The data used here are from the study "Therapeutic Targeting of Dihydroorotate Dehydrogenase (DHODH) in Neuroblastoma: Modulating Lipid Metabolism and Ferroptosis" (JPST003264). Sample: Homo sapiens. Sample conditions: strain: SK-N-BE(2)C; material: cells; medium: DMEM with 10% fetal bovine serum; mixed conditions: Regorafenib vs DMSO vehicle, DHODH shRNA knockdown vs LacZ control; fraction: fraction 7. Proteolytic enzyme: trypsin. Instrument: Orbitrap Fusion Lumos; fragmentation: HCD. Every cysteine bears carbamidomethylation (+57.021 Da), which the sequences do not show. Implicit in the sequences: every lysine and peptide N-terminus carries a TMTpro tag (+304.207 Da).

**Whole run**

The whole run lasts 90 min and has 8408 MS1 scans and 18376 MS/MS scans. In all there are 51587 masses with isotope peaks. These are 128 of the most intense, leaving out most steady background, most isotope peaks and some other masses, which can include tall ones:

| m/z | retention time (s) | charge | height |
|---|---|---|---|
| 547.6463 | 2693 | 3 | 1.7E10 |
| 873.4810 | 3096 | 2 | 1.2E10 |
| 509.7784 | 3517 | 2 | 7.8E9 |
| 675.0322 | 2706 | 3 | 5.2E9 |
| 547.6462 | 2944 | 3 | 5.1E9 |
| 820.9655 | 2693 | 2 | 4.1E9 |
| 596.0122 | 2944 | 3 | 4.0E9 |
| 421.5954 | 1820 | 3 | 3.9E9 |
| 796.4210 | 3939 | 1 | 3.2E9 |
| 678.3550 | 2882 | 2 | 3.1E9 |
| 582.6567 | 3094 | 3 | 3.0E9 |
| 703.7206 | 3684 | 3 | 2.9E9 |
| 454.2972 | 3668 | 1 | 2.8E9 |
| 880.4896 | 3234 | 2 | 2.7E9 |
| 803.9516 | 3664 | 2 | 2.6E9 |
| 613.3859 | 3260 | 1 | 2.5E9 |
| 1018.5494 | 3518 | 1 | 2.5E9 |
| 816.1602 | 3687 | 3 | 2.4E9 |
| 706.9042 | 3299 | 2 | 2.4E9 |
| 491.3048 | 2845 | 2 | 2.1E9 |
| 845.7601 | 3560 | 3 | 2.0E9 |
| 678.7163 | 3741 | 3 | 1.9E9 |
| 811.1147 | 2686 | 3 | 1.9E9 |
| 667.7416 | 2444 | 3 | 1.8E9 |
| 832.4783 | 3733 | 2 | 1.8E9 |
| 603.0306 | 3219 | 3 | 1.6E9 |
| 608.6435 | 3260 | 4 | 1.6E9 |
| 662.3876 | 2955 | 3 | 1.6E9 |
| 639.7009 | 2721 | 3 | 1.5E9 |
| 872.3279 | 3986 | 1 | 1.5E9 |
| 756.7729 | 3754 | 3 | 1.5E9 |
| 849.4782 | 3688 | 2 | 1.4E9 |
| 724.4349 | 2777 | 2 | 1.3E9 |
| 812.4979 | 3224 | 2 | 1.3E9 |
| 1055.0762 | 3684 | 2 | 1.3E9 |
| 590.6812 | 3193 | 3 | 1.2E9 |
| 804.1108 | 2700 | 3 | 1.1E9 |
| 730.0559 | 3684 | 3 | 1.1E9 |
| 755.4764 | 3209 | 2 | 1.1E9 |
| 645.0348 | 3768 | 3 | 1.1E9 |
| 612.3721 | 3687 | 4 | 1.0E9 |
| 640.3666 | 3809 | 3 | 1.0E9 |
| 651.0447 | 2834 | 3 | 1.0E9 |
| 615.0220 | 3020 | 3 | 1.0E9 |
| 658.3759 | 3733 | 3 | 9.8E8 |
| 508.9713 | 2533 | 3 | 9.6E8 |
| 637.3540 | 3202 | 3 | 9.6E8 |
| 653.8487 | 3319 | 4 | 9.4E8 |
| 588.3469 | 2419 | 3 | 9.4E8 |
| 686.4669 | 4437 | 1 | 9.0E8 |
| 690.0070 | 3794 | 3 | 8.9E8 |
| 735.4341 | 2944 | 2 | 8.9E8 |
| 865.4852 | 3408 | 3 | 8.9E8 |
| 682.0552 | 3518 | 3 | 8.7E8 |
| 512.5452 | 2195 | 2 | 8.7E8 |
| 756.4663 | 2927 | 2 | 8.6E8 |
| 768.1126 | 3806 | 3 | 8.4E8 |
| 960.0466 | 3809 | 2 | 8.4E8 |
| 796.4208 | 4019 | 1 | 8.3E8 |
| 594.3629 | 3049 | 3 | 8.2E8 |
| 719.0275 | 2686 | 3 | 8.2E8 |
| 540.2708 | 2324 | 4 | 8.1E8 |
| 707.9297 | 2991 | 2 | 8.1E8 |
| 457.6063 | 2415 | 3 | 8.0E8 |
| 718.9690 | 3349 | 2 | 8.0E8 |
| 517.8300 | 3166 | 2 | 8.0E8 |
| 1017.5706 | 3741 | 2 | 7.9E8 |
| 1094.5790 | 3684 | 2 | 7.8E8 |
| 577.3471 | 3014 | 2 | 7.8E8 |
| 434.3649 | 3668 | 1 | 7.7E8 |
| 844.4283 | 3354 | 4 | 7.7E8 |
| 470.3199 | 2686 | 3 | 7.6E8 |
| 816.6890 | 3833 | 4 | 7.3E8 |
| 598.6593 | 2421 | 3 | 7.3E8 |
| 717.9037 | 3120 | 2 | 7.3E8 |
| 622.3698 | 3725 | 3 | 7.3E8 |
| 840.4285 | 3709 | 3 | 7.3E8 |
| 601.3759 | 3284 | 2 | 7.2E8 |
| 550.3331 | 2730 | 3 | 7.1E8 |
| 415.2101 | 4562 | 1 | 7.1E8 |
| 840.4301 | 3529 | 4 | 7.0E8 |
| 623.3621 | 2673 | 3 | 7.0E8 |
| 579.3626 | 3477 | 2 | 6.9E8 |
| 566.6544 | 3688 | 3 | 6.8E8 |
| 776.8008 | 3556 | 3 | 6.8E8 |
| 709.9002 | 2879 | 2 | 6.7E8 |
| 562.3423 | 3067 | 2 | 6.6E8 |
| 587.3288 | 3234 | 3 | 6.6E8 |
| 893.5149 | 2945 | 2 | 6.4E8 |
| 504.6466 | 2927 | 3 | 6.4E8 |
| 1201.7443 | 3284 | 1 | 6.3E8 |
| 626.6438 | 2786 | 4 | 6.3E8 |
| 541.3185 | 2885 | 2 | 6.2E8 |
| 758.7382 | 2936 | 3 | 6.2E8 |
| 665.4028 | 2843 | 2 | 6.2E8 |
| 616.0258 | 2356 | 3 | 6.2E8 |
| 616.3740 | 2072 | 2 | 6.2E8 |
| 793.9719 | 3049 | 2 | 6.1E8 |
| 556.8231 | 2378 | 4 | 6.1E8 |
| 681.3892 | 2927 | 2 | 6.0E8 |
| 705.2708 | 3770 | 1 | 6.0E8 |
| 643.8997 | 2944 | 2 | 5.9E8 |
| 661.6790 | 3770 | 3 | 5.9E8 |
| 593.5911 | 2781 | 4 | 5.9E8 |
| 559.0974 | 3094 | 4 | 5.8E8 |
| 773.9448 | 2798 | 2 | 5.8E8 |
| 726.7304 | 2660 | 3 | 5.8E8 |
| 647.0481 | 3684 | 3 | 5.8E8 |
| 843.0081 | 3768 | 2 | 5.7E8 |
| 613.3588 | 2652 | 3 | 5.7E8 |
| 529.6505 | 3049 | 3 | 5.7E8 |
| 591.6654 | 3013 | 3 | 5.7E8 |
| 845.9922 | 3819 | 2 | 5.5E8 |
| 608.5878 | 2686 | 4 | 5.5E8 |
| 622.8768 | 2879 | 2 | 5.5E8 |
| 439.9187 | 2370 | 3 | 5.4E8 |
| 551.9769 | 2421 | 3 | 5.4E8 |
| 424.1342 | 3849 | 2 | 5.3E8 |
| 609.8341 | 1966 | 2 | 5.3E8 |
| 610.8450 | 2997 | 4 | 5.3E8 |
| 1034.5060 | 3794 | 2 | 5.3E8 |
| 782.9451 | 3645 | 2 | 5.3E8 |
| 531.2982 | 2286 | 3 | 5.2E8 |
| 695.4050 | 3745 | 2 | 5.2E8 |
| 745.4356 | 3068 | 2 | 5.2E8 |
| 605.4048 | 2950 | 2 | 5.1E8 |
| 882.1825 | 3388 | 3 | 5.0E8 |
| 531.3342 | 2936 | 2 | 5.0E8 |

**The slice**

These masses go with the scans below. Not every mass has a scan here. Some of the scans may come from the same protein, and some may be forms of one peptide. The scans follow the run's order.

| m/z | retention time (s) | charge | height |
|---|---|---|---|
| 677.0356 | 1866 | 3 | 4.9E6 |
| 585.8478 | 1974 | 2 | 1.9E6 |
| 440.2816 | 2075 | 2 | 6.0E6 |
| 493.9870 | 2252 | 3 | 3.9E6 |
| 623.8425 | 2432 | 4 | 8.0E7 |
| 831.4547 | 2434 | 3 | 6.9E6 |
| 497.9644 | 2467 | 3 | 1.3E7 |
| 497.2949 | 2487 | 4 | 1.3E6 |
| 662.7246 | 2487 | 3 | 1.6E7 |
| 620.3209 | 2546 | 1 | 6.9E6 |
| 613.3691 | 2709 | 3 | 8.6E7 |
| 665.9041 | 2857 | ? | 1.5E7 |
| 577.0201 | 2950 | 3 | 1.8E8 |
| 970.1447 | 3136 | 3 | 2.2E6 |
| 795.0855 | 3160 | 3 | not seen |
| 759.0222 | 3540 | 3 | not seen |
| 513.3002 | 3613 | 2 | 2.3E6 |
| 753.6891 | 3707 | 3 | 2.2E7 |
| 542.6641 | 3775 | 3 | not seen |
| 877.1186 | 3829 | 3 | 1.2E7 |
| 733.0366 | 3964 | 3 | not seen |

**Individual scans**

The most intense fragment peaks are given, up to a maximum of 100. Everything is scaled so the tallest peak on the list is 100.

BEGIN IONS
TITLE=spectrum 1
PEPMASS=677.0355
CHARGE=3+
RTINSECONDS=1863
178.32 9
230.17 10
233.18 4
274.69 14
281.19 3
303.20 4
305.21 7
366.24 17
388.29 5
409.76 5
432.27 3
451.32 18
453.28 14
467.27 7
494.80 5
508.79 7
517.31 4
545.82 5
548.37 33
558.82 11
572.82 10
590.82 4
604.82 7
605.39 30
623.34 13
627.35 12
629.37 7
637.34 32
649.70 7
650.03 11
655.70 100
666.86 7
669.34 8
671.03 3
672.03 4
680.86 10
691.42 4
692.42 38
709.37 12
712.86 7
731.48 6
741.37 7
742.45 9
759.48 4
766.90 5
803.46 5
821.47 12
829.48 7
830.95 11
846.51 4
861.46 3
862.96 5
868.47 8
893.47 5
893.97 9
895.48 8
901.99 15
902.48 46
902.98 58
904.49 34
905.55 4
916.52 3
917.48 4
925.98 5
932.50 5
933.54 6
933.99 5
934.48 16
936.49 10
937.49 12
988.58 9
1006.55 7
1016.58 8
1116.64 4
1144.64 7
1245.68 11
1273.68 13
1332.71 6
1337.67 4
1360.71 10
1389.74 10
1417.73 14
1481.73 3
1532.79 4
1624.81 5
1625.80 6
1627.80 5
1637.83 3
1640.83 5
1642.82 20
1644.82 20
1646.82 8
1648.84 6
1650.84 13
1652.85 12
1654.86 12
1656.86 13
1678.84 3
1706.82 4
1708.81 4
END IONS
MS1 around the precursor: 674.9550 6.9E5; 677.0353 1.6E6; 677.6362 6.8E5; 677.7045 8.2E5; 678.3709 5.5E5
Possible peptides:
1) RQGISSM(+15.99)QESGPK: 99%
Assignments:
655.70 p-CH4SO+++
692.42 y4
548.37 y2
605.39 y3
451.32 y1
1417.73 b11-CH4SO
274.69 y2++
1273.68 b9-CH4SO
821.47 y5
1360.71 b10-CH4SO
742.45 b4-NH3
1016.58 b7-CH4SO
669.34 b9++
829.48 b5-NH3
712.86 b10++
467.27 b6++
305.21 whole tag
604.82 b8++
1144.64 b8-CH4SO
629.37 b3-NH3
741.37 b11++
731.48 a4
933.54 b6
932.50 y6-NH3
803.46 y5-H2O
759.48 b4
846.51 b5
1337.67 b9
905.55 a6
303.20 y3++
1481.73 b11
671.03 p-H2O+++
916.52 b6-NH3

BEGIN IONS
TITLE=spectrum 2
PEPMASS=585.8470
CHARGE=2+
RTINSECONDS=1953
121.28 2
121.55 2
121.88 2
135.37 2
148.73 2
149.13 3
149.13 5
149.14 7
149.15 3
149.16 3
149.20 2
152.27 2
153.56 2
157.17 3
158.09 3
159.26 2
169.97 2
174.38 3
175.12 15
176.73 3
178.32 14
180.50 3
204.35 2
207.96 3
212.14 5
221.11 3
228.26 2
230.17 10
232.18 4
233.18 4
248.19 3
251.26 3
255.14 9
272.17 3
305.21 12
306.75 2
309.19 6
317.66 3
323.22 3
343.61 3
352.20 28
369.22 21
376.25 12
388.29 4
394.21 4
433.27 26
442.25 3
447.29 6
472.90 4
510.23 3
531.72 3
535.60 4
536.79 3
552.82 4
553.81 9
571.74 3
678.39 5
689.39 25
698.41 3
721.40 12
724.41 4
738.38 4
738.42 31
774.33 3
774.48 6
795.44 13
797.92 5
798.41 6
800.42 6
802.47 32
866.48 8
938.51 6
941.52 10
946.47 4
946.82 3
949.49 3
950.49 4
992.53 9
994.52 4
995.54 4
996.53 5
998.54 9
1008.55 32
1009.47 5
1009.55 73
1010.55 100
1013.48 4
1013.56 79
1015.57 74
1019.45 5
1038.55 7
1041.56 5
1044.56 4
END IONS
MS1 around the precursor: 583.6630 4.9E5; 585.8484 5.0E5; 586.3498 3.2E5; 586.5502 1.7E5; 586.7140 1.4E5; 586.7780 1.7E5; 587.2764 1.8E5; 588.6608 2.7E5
Possible peptides:
1) AAGGQLPPR: 99%
Assignments:
802.47 b6
352.20 y3-NH3
689.39 b5
369.22 y3
175.12 y1
795.44 y8
376.25 b1
305.21 whole tag
255.14 y2-NH3
774.48 a6
447.29 b2
724.41 y7
272.17 y2
158.09 y1-NH3

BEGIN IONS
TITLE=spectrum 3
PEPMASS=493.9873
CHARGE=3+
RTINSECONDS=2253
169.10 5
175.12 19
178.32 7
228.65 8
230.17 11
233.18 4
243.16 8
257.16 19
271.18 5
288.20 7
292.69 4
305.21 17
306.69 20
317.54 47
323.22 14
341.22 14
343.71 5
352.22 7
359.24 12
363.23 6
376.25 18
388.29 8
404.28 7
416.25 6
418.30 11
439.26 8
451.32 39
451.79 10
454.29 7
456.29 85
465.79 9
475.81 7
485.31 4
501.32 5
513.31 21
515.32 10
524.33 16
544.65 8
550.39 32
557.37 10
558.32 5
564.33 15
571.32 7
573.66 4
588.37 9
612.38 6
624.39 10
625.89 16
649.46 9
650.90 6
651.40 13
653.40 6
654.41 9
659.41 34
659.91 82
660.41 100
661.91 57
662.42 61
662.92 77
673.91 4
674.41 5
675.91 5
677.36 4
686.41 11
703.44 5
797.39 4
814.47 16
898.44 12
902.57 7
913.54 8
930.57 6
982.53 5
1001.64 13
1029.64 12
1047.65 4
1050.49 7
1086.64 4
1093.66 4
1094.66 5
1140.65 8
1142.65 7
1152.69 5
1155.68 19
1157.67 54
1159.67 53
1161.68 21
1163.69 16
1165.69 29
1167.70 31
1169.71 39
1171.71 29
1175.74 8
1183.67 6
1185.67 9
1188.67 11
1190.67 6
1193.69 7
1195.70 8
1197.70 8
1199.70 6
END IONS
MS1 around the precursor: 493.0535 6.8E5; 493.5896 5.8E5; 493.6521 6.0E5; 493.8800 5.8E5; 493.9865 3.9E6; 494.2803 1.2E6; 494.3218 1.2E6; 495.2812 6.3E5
Possible peptides:
1) LREQVVK: 90%
Assignments:
451.32 y1
550.39 y2
305.21 whole tag
814.47 b4-NH3
1001.64 a6
1029.64 b6
418.30 b1
686.41 b3-NH3
557.37 b2-NH3
515.32 b6++
465.79 b5++
649.46 y3
913.54 b5-NH3
902.57 a5
352.22 b3++
930.57 b5
416.25 b4++
343.71 b3-NH3++
703.44 b3

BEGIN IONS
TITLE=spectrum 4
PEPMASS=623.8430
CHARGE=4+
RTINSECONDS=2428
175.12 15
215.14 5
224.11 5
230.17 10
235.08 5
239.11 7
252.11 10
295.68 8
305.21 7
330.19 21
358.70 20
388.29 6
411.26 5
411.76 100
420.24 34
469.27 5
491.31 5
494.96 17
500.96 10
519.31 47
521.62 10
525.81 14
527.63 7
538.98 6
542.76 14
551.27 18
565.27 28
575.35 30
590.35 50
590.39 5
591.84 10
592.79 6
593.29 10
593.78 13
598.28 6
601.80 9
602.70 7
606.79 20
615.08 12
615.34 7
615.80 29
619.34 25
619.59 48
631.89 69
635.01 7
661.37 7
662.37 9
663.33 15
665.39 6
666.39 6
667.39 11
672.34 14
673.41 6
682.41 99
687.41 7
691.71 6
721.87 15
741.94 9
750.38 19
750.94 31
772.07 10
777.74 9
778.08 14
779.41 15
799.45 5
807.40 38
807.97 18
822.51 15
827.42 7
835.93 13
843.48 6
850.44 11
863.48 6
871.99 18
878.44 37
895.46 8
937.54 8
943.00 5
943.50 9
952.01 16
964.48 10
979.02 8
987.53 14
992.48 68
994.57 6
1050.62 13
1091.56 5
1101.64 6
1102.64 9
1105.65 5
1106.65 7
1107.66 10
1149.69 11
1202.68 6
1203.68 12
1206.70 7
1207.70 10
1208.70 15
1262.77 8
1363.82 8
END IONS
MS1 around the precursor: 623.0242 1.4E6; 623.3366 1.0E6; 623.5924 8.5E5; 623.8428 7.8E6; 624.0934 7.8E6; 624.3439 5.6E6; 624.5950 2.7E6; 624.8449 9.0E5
Possible peptides:
1) DVACGANHTLVLDSQKR: 99%
Assignments:
411.76 y4++
682.41 y9++
631.89 y8++
992.48 b7
590.35 b3
619.59 p-NH3++++
519.31 b2
807.40 b5
878.44 b6
420.24 b1
750.94 y10++
575.35 y7++
615.80 b9++
565.27 b8++
619.34 p-H2O++++
606.79 b9-H2O++
750.38 b4
871.99 y13++
807.97 y11++
952.01 y14++
175.12 y1
822.51 y4
721.87 b11++
663.33 b10-H2O++
987.53 y15++
672.34 b10++
525.81 y6++
1050.62 y6
835.93 b13++
1149.69 y7
850.44 a6
500.96 y10+++
252.11 int(NH)
964.48 a7
741.94 y10-H2O++
943.50 y14-NH3++
1262.77 y8
1363.82 y9
937.54 y5
979.02 y15-NH3++
239.11 int(HT)
635.01 y14+++
827.42 b13-NH3++
305.21 whole tag
863.48 y13-NH3++
843.48 y12++
691.71 y16+++
673.41 y9-H2O++
538.98 y11+++
799.45 y11-NH3++
469.27 y5++
491.31 a2
224.11 int(NH-CO)
590.39 y2-NH3
215.14 int(TL)
943.00 y14-H2O++

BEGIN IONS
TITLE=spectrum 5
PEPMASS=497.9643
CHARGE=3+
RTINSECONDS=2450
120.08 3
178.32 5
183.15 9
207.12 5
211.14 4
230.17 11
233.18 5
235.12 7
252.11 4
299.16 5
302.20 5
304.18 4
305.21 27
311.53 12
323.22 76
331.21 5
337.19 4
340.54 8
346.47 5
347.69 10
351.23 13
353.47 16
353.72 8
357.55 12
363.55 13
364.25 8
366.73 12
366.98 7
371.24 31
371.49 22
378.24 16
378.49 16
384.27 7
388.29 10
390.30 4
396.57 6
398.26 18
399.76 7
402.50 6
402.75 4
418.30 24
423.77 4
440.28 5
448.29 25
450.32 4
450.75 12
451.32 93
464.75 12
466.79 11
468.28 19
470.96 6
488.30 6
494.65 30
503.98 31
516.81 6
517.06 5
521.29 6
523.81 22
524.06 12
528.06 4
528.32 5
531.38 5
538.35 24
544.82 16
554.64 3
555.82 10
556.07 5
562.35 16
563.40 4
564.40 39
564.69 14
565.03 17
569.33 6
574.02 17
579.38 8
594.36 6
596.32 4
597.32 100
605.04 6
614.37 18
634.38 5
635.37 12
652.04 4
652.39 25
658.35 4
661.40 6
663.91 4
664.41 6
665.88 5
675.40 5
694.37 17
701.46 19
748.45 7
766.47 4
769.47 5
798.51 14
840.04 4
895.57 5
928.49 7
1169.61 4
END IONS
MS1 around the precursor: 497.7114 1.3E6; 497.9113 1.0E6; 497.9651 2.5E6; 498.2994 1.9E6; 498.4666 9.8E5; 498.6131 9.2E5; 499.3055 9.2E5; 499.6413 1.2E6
Possible peptides:
1) YEPPHIK: 99%
Assignments:
597.32 b2
451.32 y1
564.40 y2
305.21 whole tag
448.29 y5++
468.28 b1
701.46 y3
694.37 b3
798.51 y4
351.23 y3++
464.75 b5++
928.49 b5
399.76 y4++
521.29 b6++
569.33 a2
895.57 y5
440.28 a1

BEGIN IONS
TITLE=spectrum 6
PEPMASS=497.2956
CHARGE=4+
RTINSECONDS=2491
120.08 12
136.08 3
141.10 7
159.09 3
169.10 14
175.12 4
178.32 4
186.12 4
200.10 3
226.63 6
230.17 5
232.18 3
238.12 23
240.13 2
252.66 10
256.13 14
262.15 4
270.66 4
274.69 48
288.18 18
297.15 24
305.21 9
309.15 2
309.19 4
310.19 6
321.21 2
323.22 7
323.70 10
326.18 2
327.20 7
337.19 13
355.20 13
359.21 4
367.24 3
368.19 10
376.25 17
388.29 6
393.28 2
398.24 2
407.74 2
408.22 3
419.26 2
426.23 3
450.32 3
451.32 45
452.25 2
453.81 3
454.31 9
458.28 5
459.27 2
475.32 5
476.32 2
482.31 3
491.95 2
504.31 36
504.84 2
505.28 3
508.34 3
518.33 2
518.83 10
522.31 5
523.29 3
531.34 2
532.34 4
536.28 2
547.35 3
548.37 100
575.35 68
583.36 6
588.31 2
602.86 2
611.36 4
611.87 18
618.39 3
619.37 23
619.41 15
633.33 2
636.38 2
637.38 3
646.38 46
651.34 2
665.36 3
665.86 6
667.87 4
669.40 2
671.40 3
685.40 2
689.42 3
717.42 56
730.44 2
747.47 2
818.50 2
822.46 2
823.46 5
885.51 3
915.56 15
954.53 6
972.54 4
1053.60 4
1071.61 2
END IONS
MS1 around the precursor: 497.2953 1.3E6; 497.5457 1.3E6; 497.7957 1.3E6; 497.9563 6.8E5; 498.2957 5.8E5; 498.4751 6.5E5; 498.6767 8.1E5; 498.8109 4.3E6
Possible peptides:
1) AQAAAPASVPAQAPK: 99%
Assignments:
548.37 y2
575.35 b3
717.42 b5
274.69 y2++
646.38 b4
451.32 y1
504.31 b2
297.15 int(PAQ)
238.12 int(PAS-H2O)
376.25 b1
915.56 y6
619.41 y3
169.10 int(AP)
256.13 int(PAS)
355.20 int(PASV)
368.19 int(PAQA)
305.21 whole tag
141.10 int(AP-CO)
954.53 b8-H2O
458.28 y6++
972.54 b8
1053.60 b9-H2O
200.10 int(QA)
689.42 a5
547.35 a3
618.39 a4
523.29 int(PASVPA)
885.51 b7
730.44 y4-NH3
1071.61 b9
240.13 int(AAP)
818.50 y5
476.32 a2
452.25 int(PASVP)
747.47 y4

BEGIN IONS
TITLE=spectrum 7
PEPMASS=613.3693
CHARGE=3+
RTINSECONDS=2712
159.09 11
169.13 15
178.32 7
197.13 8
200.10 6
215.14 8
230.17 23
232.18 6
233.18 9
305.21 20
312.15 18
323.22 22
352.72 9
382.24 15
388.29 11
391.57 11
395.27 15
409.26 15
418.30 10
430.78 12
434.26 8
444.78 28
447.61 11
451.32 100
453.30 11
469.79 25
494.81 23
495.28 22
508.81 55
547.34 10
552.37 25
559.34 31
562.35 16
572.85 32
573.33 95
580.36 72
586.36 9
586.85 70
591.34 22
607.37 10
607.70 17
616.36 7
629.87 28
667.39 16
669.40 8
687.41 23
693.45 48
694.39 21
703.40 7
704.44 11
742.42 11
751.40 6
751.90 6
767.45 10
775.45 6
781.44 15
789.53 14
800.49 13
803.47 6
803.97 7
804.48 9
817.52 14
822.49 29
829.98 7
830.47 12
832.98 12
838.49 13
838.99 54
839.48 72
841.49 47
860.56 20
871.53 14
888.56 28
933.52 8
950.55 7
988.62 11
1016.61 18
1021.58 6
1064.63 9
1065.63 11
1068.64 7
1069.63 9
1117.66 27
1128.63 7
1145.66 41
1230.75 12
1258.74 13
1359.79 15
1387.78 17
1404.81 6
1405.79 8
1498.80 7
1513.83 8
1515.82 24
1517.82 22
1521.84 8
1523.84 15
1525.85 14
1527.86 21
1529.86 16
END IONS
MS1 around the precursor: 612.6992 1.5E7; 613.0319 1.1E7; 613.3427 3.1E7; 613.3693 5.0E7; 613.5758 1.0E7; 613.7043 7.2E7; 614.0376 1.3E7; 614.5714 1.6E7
Possible peptides:
1) RAATLAQELEK: 99%
Assignments:
451.32 y1
573.33 b8++
580.36 y2
508.81 b7++
693.45 y3
1145.66 b8
822.49 y4
888.56 b6
629.87 b9++
444.78 b6++
1117.66 a8
687.41 b4-NH3
694.39 b10++
860.56 a6
305.21 whole tag
1016.61 b7
607.70 p-NH3+++
1387.78 b10
562.35 y2-H2O
1359.79 y10-H2O
409.26 b5++
871.53 b6-NH3
789.53 a5
817.52 b5
800.49 b5-NH3
1258.74 b9
1230.75 a9
988.62 a7
704.44 b4
607.37 p-H2O+++
804.48 y4-H2O
586.36 b3-NH3
352.72 b4++
215.14 int(TL)
933.52 y5-NH3
197.13 int(TL-H2O)
950.55 y5
1128.63 b8-NH3
1021.58 y6
200.10 int(AQ)

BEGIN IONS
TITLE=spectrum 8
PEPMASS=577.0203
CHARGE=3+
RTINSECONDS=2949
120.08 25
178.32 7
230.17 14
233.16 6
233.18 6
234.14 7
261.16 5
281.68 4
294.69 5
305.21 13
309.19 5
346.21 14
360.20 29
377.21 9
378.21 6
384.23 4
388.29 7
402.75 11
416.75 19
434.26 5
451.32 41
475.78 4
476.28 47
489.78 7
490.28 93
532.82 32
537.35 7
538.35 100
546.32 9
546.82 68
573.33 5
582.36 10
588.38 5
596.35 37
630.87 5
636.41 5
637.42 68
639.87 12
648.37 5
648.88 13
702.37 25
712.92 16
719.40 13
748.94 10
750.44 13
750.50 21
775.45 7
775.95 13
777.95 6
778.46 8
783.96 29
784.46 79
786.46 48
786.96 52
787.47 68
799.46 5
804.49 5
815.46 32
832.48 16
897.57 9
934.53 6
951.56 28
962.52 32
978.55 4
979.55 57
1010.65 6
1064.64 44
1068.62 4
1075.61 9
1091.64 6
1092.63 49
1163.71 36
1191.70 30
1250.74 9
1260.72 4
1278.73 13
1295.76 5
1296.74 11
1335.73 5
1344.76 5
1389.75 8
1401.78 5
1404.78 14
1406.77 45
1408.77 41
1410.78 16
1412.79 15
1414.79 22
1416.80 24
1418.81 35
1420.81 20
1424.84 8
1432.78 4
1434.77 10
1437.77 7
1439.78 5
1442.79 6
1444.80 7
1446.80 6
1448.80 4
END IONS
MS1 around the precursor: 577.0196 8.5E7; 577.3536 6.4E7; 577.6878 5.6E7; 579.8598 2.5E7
Possible peptides:
1) REELFIVSK: 99%
Assignments:
538.35 y2
490.28 b5++
637.42 y3
546.82 b6++
979.55 b5
1092.63 b6
1064.64 a6
451.32 y1
596.35 b7++
1163.71 a7
962.52 b5-NH3
815.46 b4-NH3
1191.70 b7
360.20 b3++
951.56 a5
702.37 b3-NH3
120.08 F immonium
750.50 y4
416.75 b4++
832.48 b4
719.40 b3
305.21 whole tag
1278.73 b8
639.87 b8++
897.57 y5
1075.61 b6-NH3
1250.74 y8-H2O
1010.65 y6
233.16 int(LF-CO)
804.49 a4
573.33 b2-NH3
630.87 b8-H2O++
261.16 int(LF)
1260.72 b8-H2O

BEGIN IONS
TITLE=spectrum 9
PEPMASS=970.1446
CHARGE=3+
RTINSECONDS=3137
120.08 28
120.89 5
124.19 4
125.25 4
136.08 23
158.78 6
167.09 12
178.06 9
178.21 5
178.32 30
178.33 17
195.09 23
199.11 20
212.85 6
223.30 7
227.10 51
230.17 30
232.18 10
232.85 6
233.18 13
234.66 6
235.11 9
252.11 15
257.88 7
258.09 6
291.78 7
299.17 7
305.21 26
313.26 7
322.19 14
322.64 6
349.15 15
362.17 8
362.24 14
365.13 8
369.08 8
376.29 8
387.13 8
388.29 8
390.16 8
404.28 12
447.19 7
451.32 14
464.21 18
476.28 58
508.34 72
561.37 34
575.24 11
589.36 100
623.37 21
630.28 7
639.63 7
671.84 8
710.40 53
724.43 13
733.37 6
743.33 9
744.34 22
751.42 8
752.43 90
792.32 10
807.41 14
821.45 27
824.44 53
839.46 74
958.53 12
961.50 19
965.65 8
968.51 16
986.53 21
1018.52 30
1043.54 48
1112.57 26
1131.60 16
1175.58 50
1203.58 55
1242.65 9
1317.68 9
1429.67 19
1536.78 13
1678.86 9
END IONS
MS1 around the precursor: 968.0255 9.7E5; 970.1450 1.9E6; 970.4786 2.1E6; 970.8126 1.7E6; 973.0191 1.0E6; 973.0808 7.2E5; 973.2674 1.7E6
Possible peptides:
1) GNLYSFGCPEYGQLGHNSDGK: 99%
Assignments:
589.36 b3
752.43 b4
839.46 b5
508.34 y2
476.28 b2
1203.58 b8
710.40 y4
824.44 y5
227.10 int(PE)
1175.58 a8
1043.54 b7
561.37 a3
1018.52 y7
120.08 F immonium
821.45 b5-H2O
305.21 whole tag
195.09 int(GH)
136.08 Y immonium
623.37 y3
986.53 b6
199.11 int(PE-CO)
1429.67 b10
961.50 y6
968.51 b6-H2O
1131.60 y8
349.15 int(YGQ)
252.11 int(HN)
362.24 b1
807.41 y5-NH3
451.32 y1
724.43 a4
958.53 a6
167.09 int(GH-CO)
575.24 int(PEYGQ)
235.11 int(SF)
1242.65 y9-NH3
390.16 int(PEY)
387.13 int(CPE)
365.13 int(FGC)
447.19 int(PEYG)
299.17 int(GQL)
258.09 int(CP)

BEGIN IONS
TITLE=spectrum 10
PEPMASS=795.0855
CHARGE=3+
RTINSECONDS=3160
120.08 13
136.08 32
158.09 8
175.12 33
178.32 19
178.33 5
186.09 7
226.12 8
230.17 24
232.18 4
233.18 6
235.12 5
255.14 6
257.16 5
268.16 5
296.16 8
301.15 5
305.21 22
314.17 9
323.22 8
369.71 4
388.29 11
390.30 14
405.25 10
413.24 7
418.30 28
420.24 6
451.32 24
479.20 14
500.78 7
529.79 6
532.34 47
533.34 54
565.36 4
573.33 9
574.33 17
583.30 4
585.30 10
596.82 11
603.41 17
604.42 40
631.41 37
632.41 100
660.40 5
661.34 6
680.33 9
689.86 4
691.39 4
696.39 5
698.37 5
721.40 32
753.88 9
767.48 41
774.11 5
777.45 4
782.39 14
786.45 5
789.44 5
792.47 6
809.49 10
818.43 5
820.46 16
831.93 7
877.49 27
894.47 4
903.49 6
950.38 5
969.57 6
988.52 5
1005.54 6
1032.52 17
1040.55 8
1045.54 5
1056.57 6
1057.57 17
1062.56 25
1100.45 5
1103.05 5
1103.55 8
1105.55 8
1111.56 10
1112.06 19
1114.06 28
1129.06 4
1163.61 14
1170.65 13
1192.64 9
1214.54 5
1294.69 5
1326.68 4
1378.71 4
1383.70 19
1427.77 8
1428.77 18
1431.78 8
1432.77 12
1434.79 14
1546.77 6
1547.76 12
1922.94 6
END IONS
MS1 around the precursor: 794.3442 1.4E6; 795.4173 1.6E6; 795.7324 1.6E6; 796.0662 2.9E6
Possible peptides:
1) RYNVYGYTGQGVFSNVVR: 99%
Assignments:
175.12 y1
136.08 Y immonium
721.40 y6
877.49 y8
1062.56 y10
305.21 whole tag
1383.70 y13
1057.57 b6
574.33 y5
820.46 y7
782.39 b11++
1163.61 y11
120.08 F immonium
753.88 b10++
158.09 y1-NH3
1040.55 b6-NH3
500.78 b5++
831.93 b12++
1005.54 y9
1546.77 y14
661.34 b8++
1922.94 y17
1045.54 y10-NH3
257.16 y2-NH3
988.52 y9-NH3
301.15 int(SNV)
1378.71 b9
1326.68 y12
369.71 b3++
689.86 b9++

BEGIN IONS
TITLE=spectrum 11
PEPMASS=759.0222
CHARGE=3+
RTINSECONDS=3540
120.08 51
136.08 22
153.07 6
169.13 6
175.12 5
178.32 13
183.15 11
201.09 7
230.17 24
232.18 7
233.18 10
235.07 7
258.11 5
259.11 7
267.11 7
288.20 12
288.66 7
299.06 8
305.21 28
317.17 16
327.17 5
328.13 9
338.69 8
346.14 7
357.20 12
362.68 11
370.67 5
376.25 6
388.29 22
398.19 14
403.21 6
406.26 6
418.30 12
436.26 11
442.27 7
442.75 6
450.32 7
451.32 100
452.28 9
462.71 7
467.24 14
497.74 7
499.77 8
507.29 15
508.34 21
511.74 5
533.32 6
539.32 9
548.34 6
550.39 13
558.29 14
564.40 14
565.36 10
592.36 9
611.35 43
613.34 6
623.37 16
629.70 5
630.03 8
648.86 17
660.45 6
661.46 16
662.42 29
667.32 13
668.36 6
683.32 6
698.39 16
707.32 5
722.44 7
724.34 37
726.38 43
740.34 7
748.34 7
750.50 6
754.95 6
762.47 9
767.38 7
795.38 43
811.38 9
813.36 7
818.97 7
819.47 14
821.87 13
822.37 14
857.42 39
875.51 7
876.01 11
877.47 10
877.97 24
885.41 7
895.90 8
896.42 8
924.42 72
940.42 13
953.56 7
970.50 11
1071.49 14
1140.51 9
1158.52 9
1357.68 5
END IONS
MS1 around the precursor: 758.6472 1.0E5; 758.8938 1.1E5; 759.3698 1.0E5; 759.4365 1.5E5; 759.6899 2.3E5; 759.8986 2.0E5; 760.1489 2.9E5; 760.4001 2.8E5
Possible peptides:
1) MACGAEFSM(+15.99)IMDCK: 99%
Assignments:
451.32 y1
924.42 b6
120.08 F immonium
795.38 b5
611.35 y2
726.38 y3
857.42 y4
724.34 b4
305.21 whole tag
507.29 b2
1071.49 b7
667.32 b3
970.50 y5
436.26 b1
1158.52 b8
1140.51 b8-H2O
767.38 a5
258.11 int(GAE)

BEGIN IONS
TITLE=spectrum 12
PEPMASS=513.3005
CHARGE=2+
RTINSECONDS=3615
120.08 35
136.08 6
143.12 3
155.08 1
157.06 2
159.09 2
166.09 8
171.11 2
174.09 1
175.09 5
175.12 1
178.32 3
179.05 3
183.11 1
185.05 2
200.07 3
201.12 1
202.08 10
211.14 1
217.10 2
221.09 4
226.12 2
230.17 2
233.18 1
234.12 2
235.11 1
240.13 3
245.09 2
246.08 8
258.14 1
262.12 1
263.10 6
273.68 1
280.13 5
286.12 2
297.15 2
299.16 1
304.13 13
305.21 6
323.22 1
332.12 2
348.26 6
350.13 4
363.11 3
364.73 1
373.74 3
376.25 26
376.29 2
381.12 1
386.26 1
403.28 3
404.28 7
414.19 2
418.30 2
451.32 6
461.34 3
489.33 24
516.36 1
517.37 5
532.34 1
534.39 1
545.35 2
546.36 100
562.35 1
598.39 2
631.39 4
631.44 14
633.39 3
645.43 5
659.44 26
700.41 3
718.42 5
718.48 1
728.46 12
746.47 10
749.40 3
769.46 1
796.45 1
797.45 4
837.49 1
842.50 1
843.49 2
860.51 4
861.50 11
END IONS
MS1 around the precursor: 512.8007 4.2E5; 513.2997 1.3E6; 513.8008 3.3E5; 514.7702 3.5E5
Possible peptides:
1) AIGISNF: 50%
2) ALGLSNF: 50%
Assignments for the first candidate:
546.36 b3
120.08 F immonium
376.25 b1
659.44 b4
489.33 b2
631.44 a4
728.46 b5-H2O
202.08 int(SN)
746.47 b5
166.09 y1
348.26 a1
263.10 y2-NH3
305.21 whole tag
280.13 y2
860.51 b6
350.13 y3-NH3
461.34 a2
143.12 int(IG-CO)
240.13 int(GIS-H2O)
171.11 int(IG)
843.49 b6-NH3
718.48 a5
842.50 b6-H2O
201.12 int(IS)
258.14 int(GIS)
183.11 int(IS-H2O)
174.09 int(SN-CO)
262.12 y2-H2O

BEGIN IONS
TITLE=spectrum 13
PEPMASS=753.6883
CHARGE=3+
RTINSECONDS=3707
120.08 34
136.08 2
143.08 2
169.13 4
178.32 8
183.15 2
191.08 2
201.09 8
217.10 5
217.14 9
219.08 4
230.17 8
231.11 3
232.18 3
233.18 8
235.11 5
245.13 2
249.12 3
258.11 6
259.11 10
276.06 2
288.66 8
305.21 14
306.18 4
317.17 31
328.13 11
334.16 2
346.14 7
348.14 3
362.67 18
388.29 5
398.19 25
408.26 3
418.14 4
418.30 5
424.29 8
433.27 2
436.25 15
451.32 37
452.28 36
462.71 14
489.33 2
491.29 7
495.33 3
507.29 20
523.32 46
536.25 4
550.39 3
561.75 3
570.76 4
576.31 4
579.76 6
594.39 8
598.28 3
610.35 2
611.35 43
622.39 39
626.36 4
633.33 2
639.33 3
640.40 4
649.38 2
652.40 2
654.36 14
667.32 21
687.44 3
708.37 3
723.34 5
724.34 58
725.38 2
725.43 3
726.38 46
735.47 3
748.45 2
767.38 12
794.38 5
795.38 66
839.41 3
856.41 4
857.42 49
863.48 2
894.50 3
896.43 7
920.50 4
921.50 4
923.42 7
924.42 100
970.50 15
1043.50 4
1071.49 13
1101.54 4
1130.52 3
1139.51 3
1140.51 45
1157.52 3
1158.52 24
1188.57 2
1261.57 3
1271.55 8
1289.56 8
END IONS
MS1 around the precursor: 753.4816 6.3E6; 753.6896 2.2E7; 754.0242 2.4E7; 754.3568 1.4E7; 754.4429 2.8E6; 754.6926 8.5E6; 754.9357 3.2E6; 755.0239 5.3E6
Compared with scan 11, this peptide measures about 16.00 Da lighter. Shared peaks include scan 11's b6, b7, b8, y1, y2, y3, y4 and y5.
Possible peptides:
1) MACGAEFSMIMDCK: 99%
Assignments:
924.42 b6
795.38 b5
724.34 b4
857.42 y4
726.38 y3
1140.51 b8-H2O
611.35 y2
451.32 y1
120.08 F immonium
1158.52 b8
667.32 b3
507.29 b2
970.50 y5
436.25 b1
305.21 whole tag
1071.49 b7
767.38 a5
217.14 int(MI-CO)
201.09 int(AE)
1289.56 b9
1271.55 b9-H2O
896.43 a6
258.11 int(GAE)
235.11 int(FS)
217.10 int(FS-H2O)
1043.50 a7
306.18 y2++
418.14 int(CGAE)
1101.54 y6
219.08 int(SM)
839.41 y4-H2O
1130.52 a8
1261.57 a9
639.33 a3
708.37 y3-H2O
408.26 a1
276.06 int(DC)
191.08 int(SM-CO)
1188.57 y7
245.13 int(MI)

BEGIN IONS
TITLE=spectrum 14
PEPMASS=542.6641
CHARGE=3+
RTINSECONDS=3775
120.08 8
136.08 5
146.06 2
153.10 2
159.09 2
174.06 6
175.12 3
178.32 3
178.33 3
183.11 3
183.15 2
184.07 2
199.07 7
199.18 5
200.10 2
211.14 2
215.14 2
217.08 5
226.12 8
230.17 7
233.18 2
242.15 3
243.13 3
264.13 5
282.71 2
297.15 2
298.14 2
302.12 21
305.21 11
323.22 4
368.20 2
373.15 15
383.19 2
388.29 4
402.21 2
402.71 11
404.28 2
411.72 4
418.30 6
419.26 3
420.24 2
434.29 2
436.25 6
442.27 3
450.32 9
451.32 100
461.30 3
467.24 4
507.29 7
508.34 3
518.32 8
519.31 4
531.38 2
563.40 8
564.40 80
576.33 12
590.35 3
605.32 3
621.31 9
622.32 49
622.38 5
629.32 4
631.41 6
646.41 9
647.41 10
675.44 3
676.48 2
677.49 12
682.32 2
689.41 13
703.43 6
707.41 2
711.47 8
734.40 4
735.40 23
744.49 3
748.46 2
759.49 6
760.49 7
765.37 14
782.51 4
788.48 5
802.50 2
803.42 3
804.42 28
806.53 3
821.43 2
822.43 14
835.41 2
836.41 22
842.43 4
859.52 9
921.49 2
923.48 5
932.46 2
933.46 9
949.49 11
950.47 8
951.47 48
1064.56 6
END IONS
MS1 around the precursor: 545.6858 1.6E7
Possible peptides:
1) DVMDALILK: 99%
Assignments:
451.32 y1
564.40 y2
836.41 b5
765.37 b4
677.49 y3
305.21 whole tag
949.49 b6
519.31 b2
282.71 y2++
420.24 b1
434.29 y1-NH3
Likely also present: MADLSELLK, 3+, precursor 543.32. Ions: b2 507.29, b3 622.32, b4 735.40, y4 806.53, b5 822.43, b6 951.47, b7 1064.56

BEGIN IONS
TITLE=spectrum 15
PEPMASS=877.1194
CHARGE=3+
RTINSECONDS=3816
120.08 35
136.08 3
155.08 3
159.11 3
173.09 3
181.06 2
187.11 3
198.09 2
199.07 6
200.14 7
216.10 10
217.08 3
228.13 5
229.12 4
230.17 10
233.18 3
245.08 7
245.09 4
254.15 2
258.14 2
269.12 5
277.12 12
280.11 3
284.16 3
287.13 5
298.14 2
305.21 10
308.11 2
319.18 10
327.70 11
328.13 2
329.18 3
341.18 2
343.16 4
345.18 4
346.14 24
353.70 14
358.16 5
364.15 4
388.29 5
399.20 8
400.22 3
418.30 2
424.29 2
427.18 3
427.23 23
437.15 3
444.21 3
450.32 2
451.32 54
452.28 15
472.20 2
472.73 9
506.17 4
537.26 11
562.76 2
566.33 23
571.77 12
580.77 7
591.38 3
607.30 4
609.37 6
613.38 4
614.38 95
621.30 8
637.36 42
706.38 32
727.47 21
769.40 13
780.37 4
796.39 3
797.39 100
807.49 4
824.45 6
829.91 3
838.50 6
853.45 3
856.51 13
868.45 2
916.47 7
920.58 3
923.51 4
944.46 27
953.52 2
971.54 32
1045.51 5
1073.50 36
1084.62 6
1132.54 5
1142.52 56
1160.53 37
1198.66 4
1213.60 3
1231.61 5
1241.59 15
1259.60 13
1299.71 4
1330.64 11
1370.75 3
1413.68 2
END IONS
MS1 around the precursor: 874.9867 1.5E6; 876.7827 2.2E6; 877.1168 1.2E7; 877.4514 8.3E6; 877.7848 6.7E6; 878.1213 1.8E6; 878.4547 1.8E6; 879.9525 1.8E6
Possible peptides:
1) FNACFESVATNIDEIYK: 99%
Assignments:
797.39 b4
614.38 y2
1142.52 b7-H2O
451.32 y1
637.36 b3
1160.53 b7
1073.50 b6
120.08 F immonium
971.54 y5
944.46 b5
346.14 int(FES-H2O)
566.33 b2
727.47 y3
1241.59 b8-H2O
452.28 b1
1259.60 b8
769.40 a4
856.51 y4
277.12 int(FE)
1330.64 b9
216.10 int(TN)
305.21 whole tag
916.47 a5
245.08 int(DE)
200.14 int(NI-CO)
838.50 y4-H2O
199.07 int(ES-H2O)
609.37 a3
1084.62 y6
228.13 int(NI)
1231.61 a8
269.12 int(ATN-H2O)
1132.54 a7
358.16 int(IDE)
287.13 int(ATN)
1045.51 a6
364.15 int(FES)
780.37 b4-NH3
1198.66 y7
343.16 int(NID)
1299.71 y8
229.12 int(ID)
187.11 int(SV)
437.15 int(CFE)
136.08 Y immonium
444.21 int(TNID)
400.22 int(ATNI)
217.08 int(ES)
280.11 int(CF-CO)
155.08 int(AT-H2O)
159.11 int(SV-CO)
173.09 int(AT)
1370.75 y9
329.18 int(TNI)
424.29 a1
308.11 int(CF)
1413.68 b10-H2O
953.52 y5-H2O
258.14 int(SVA)
198.09 int(TN-H2O)
472.20 int(NIDE)

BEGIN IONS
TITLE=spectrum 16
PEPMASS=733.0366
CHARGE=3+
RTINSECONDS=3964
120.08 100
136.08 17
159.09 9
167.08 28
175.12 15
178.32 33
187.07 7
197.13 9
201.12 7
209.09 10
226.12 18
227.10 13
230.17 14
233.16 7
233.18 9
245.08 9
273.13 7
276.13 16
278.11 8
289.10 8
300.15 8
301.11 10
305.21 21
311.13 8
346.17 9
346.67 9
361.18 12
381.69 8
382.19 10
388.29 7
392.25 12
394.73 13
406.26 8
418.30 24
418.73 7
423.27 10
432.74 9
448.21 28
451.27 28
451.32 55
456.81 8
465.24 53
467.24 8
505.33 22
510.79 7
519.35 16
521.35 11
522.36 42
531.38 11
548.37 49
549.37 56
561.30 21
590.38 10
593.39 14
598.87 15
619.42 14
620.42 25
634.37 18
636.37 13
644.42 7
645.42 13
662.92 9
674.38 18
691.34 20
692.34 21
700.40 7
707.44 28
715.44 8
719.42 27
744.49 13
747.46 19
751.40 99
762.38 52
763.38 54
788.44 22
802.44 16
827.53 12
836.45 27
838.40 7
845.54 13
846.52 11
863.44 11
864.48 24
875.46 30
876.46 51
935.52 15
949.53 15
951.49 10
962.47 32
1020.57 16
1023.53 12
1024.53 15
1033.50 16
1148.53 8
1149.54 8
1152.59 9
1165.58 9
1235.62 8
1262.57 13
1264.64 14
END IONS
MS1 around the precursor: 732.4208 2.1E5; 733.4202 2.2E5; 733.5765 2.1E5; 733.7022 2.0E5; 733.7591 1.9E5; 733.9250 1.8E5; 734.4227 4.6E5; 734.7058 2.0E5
Possible peptides:
1) SLMDLANDACQLLSGER: 99%
Assignments:
751.40 b4
962.47 y8
448.21 y4
864.48 b5
505.33 b2
561.30 y5
305.21 whole tag
674.38 y6
802.44 y7
1033.50 y9
175.12 y1
935.52 b6
636.37 b3
1262.57 y11
361.18 y3
392.25 b1
1149.54 y10 M+1
1148.53 y10
1235.62 b9

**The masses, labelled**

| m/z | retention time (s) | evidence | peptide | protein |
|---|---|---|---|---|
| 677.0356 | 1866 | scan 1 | RQGISSM(+15.99)QESGPK | GTF2E2 |
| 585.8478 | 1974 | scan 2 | AAGGQLPPR | LRRC47 |
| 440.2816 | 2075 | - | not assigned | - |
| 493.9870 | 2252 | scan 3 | LREQVVK | AKR1B1 |
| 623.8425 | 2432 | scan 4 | DVACGANHTLVLDSQKR | RCC2 |
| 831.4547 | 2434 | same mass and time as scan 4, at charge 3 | DVACGANHTLVLDSQKR | RCC2 |
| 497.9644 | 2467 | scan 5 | YEPPHIK | SMC1A |
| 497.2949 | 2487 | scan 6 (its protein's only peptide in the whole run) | AQAAAPASVPAQAPK | RPL29 (rests on one peptide) |
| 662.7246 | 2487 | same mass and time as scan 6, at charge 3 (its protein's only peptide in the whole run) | AQAAAPASVPAQAPK | RPL29 (rests on one peptide) |
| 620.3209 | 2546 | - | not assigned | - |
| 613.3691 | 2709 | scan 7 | RAATLAQELEK | SMC1A |
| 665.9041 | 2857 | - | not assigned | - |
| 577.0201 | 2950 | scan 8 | REELFIVSK | AKR1B1 |
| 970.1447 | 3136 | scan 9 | GNLYSFGCPEYGQLGHNSDGK | RCC2 |
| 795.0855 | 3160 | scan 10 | RYNVYGYTGQGVFSNVVR | PRP4K |
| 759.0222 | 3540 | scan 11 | MACGAEFSM(+15.99)IMDCK | RCC2 |
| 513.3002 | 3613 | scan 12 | AIGISNF (I or L uncertain) | AKR1B1 (or a close relative) |
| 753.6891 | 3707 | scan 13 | MACGAEFSMIMDCK | RCC2 |
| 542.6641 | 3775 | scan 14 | DVMDALILK | LRRC47 |
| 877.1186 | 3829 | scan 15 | FNACFESVATNIDEIYK | SMC1A |
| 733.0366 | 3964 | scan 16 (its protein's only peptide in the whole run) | SLMDLANDACQLLSGER | POLG (rests on one peptide) |

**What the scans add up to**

- Scans 2 and 14: 2 peptides of Leucine-rich repeat-containing protein 47 (LRRC47, Q8N1G4). These scans cover residues 37-45 and 494-502 of its 583 residues.
- Scans 3, 8 and 12: 3 peptides of Aldo-keto reductase family 1 member B1 (AKR1B1, P15121). These scans cover residues 63-78 and 156-162 of its 316 residues. 1 of the peptides could also come from a close relative.
- Scans 4, 9, 11 and 13: 3 peptides of Protein RCC2 (RCC2, Q9P258). These scans cover residues 259-293 and 334-350 of its 522 residues.
- Scans 5, 7 and 15: 3 peptides of Structural maintenance of chromosomes protein 1A (SMC1A, Q14683). These scans cover residues 385-395, 600-606 and 1070-1086 of its 1233 residues.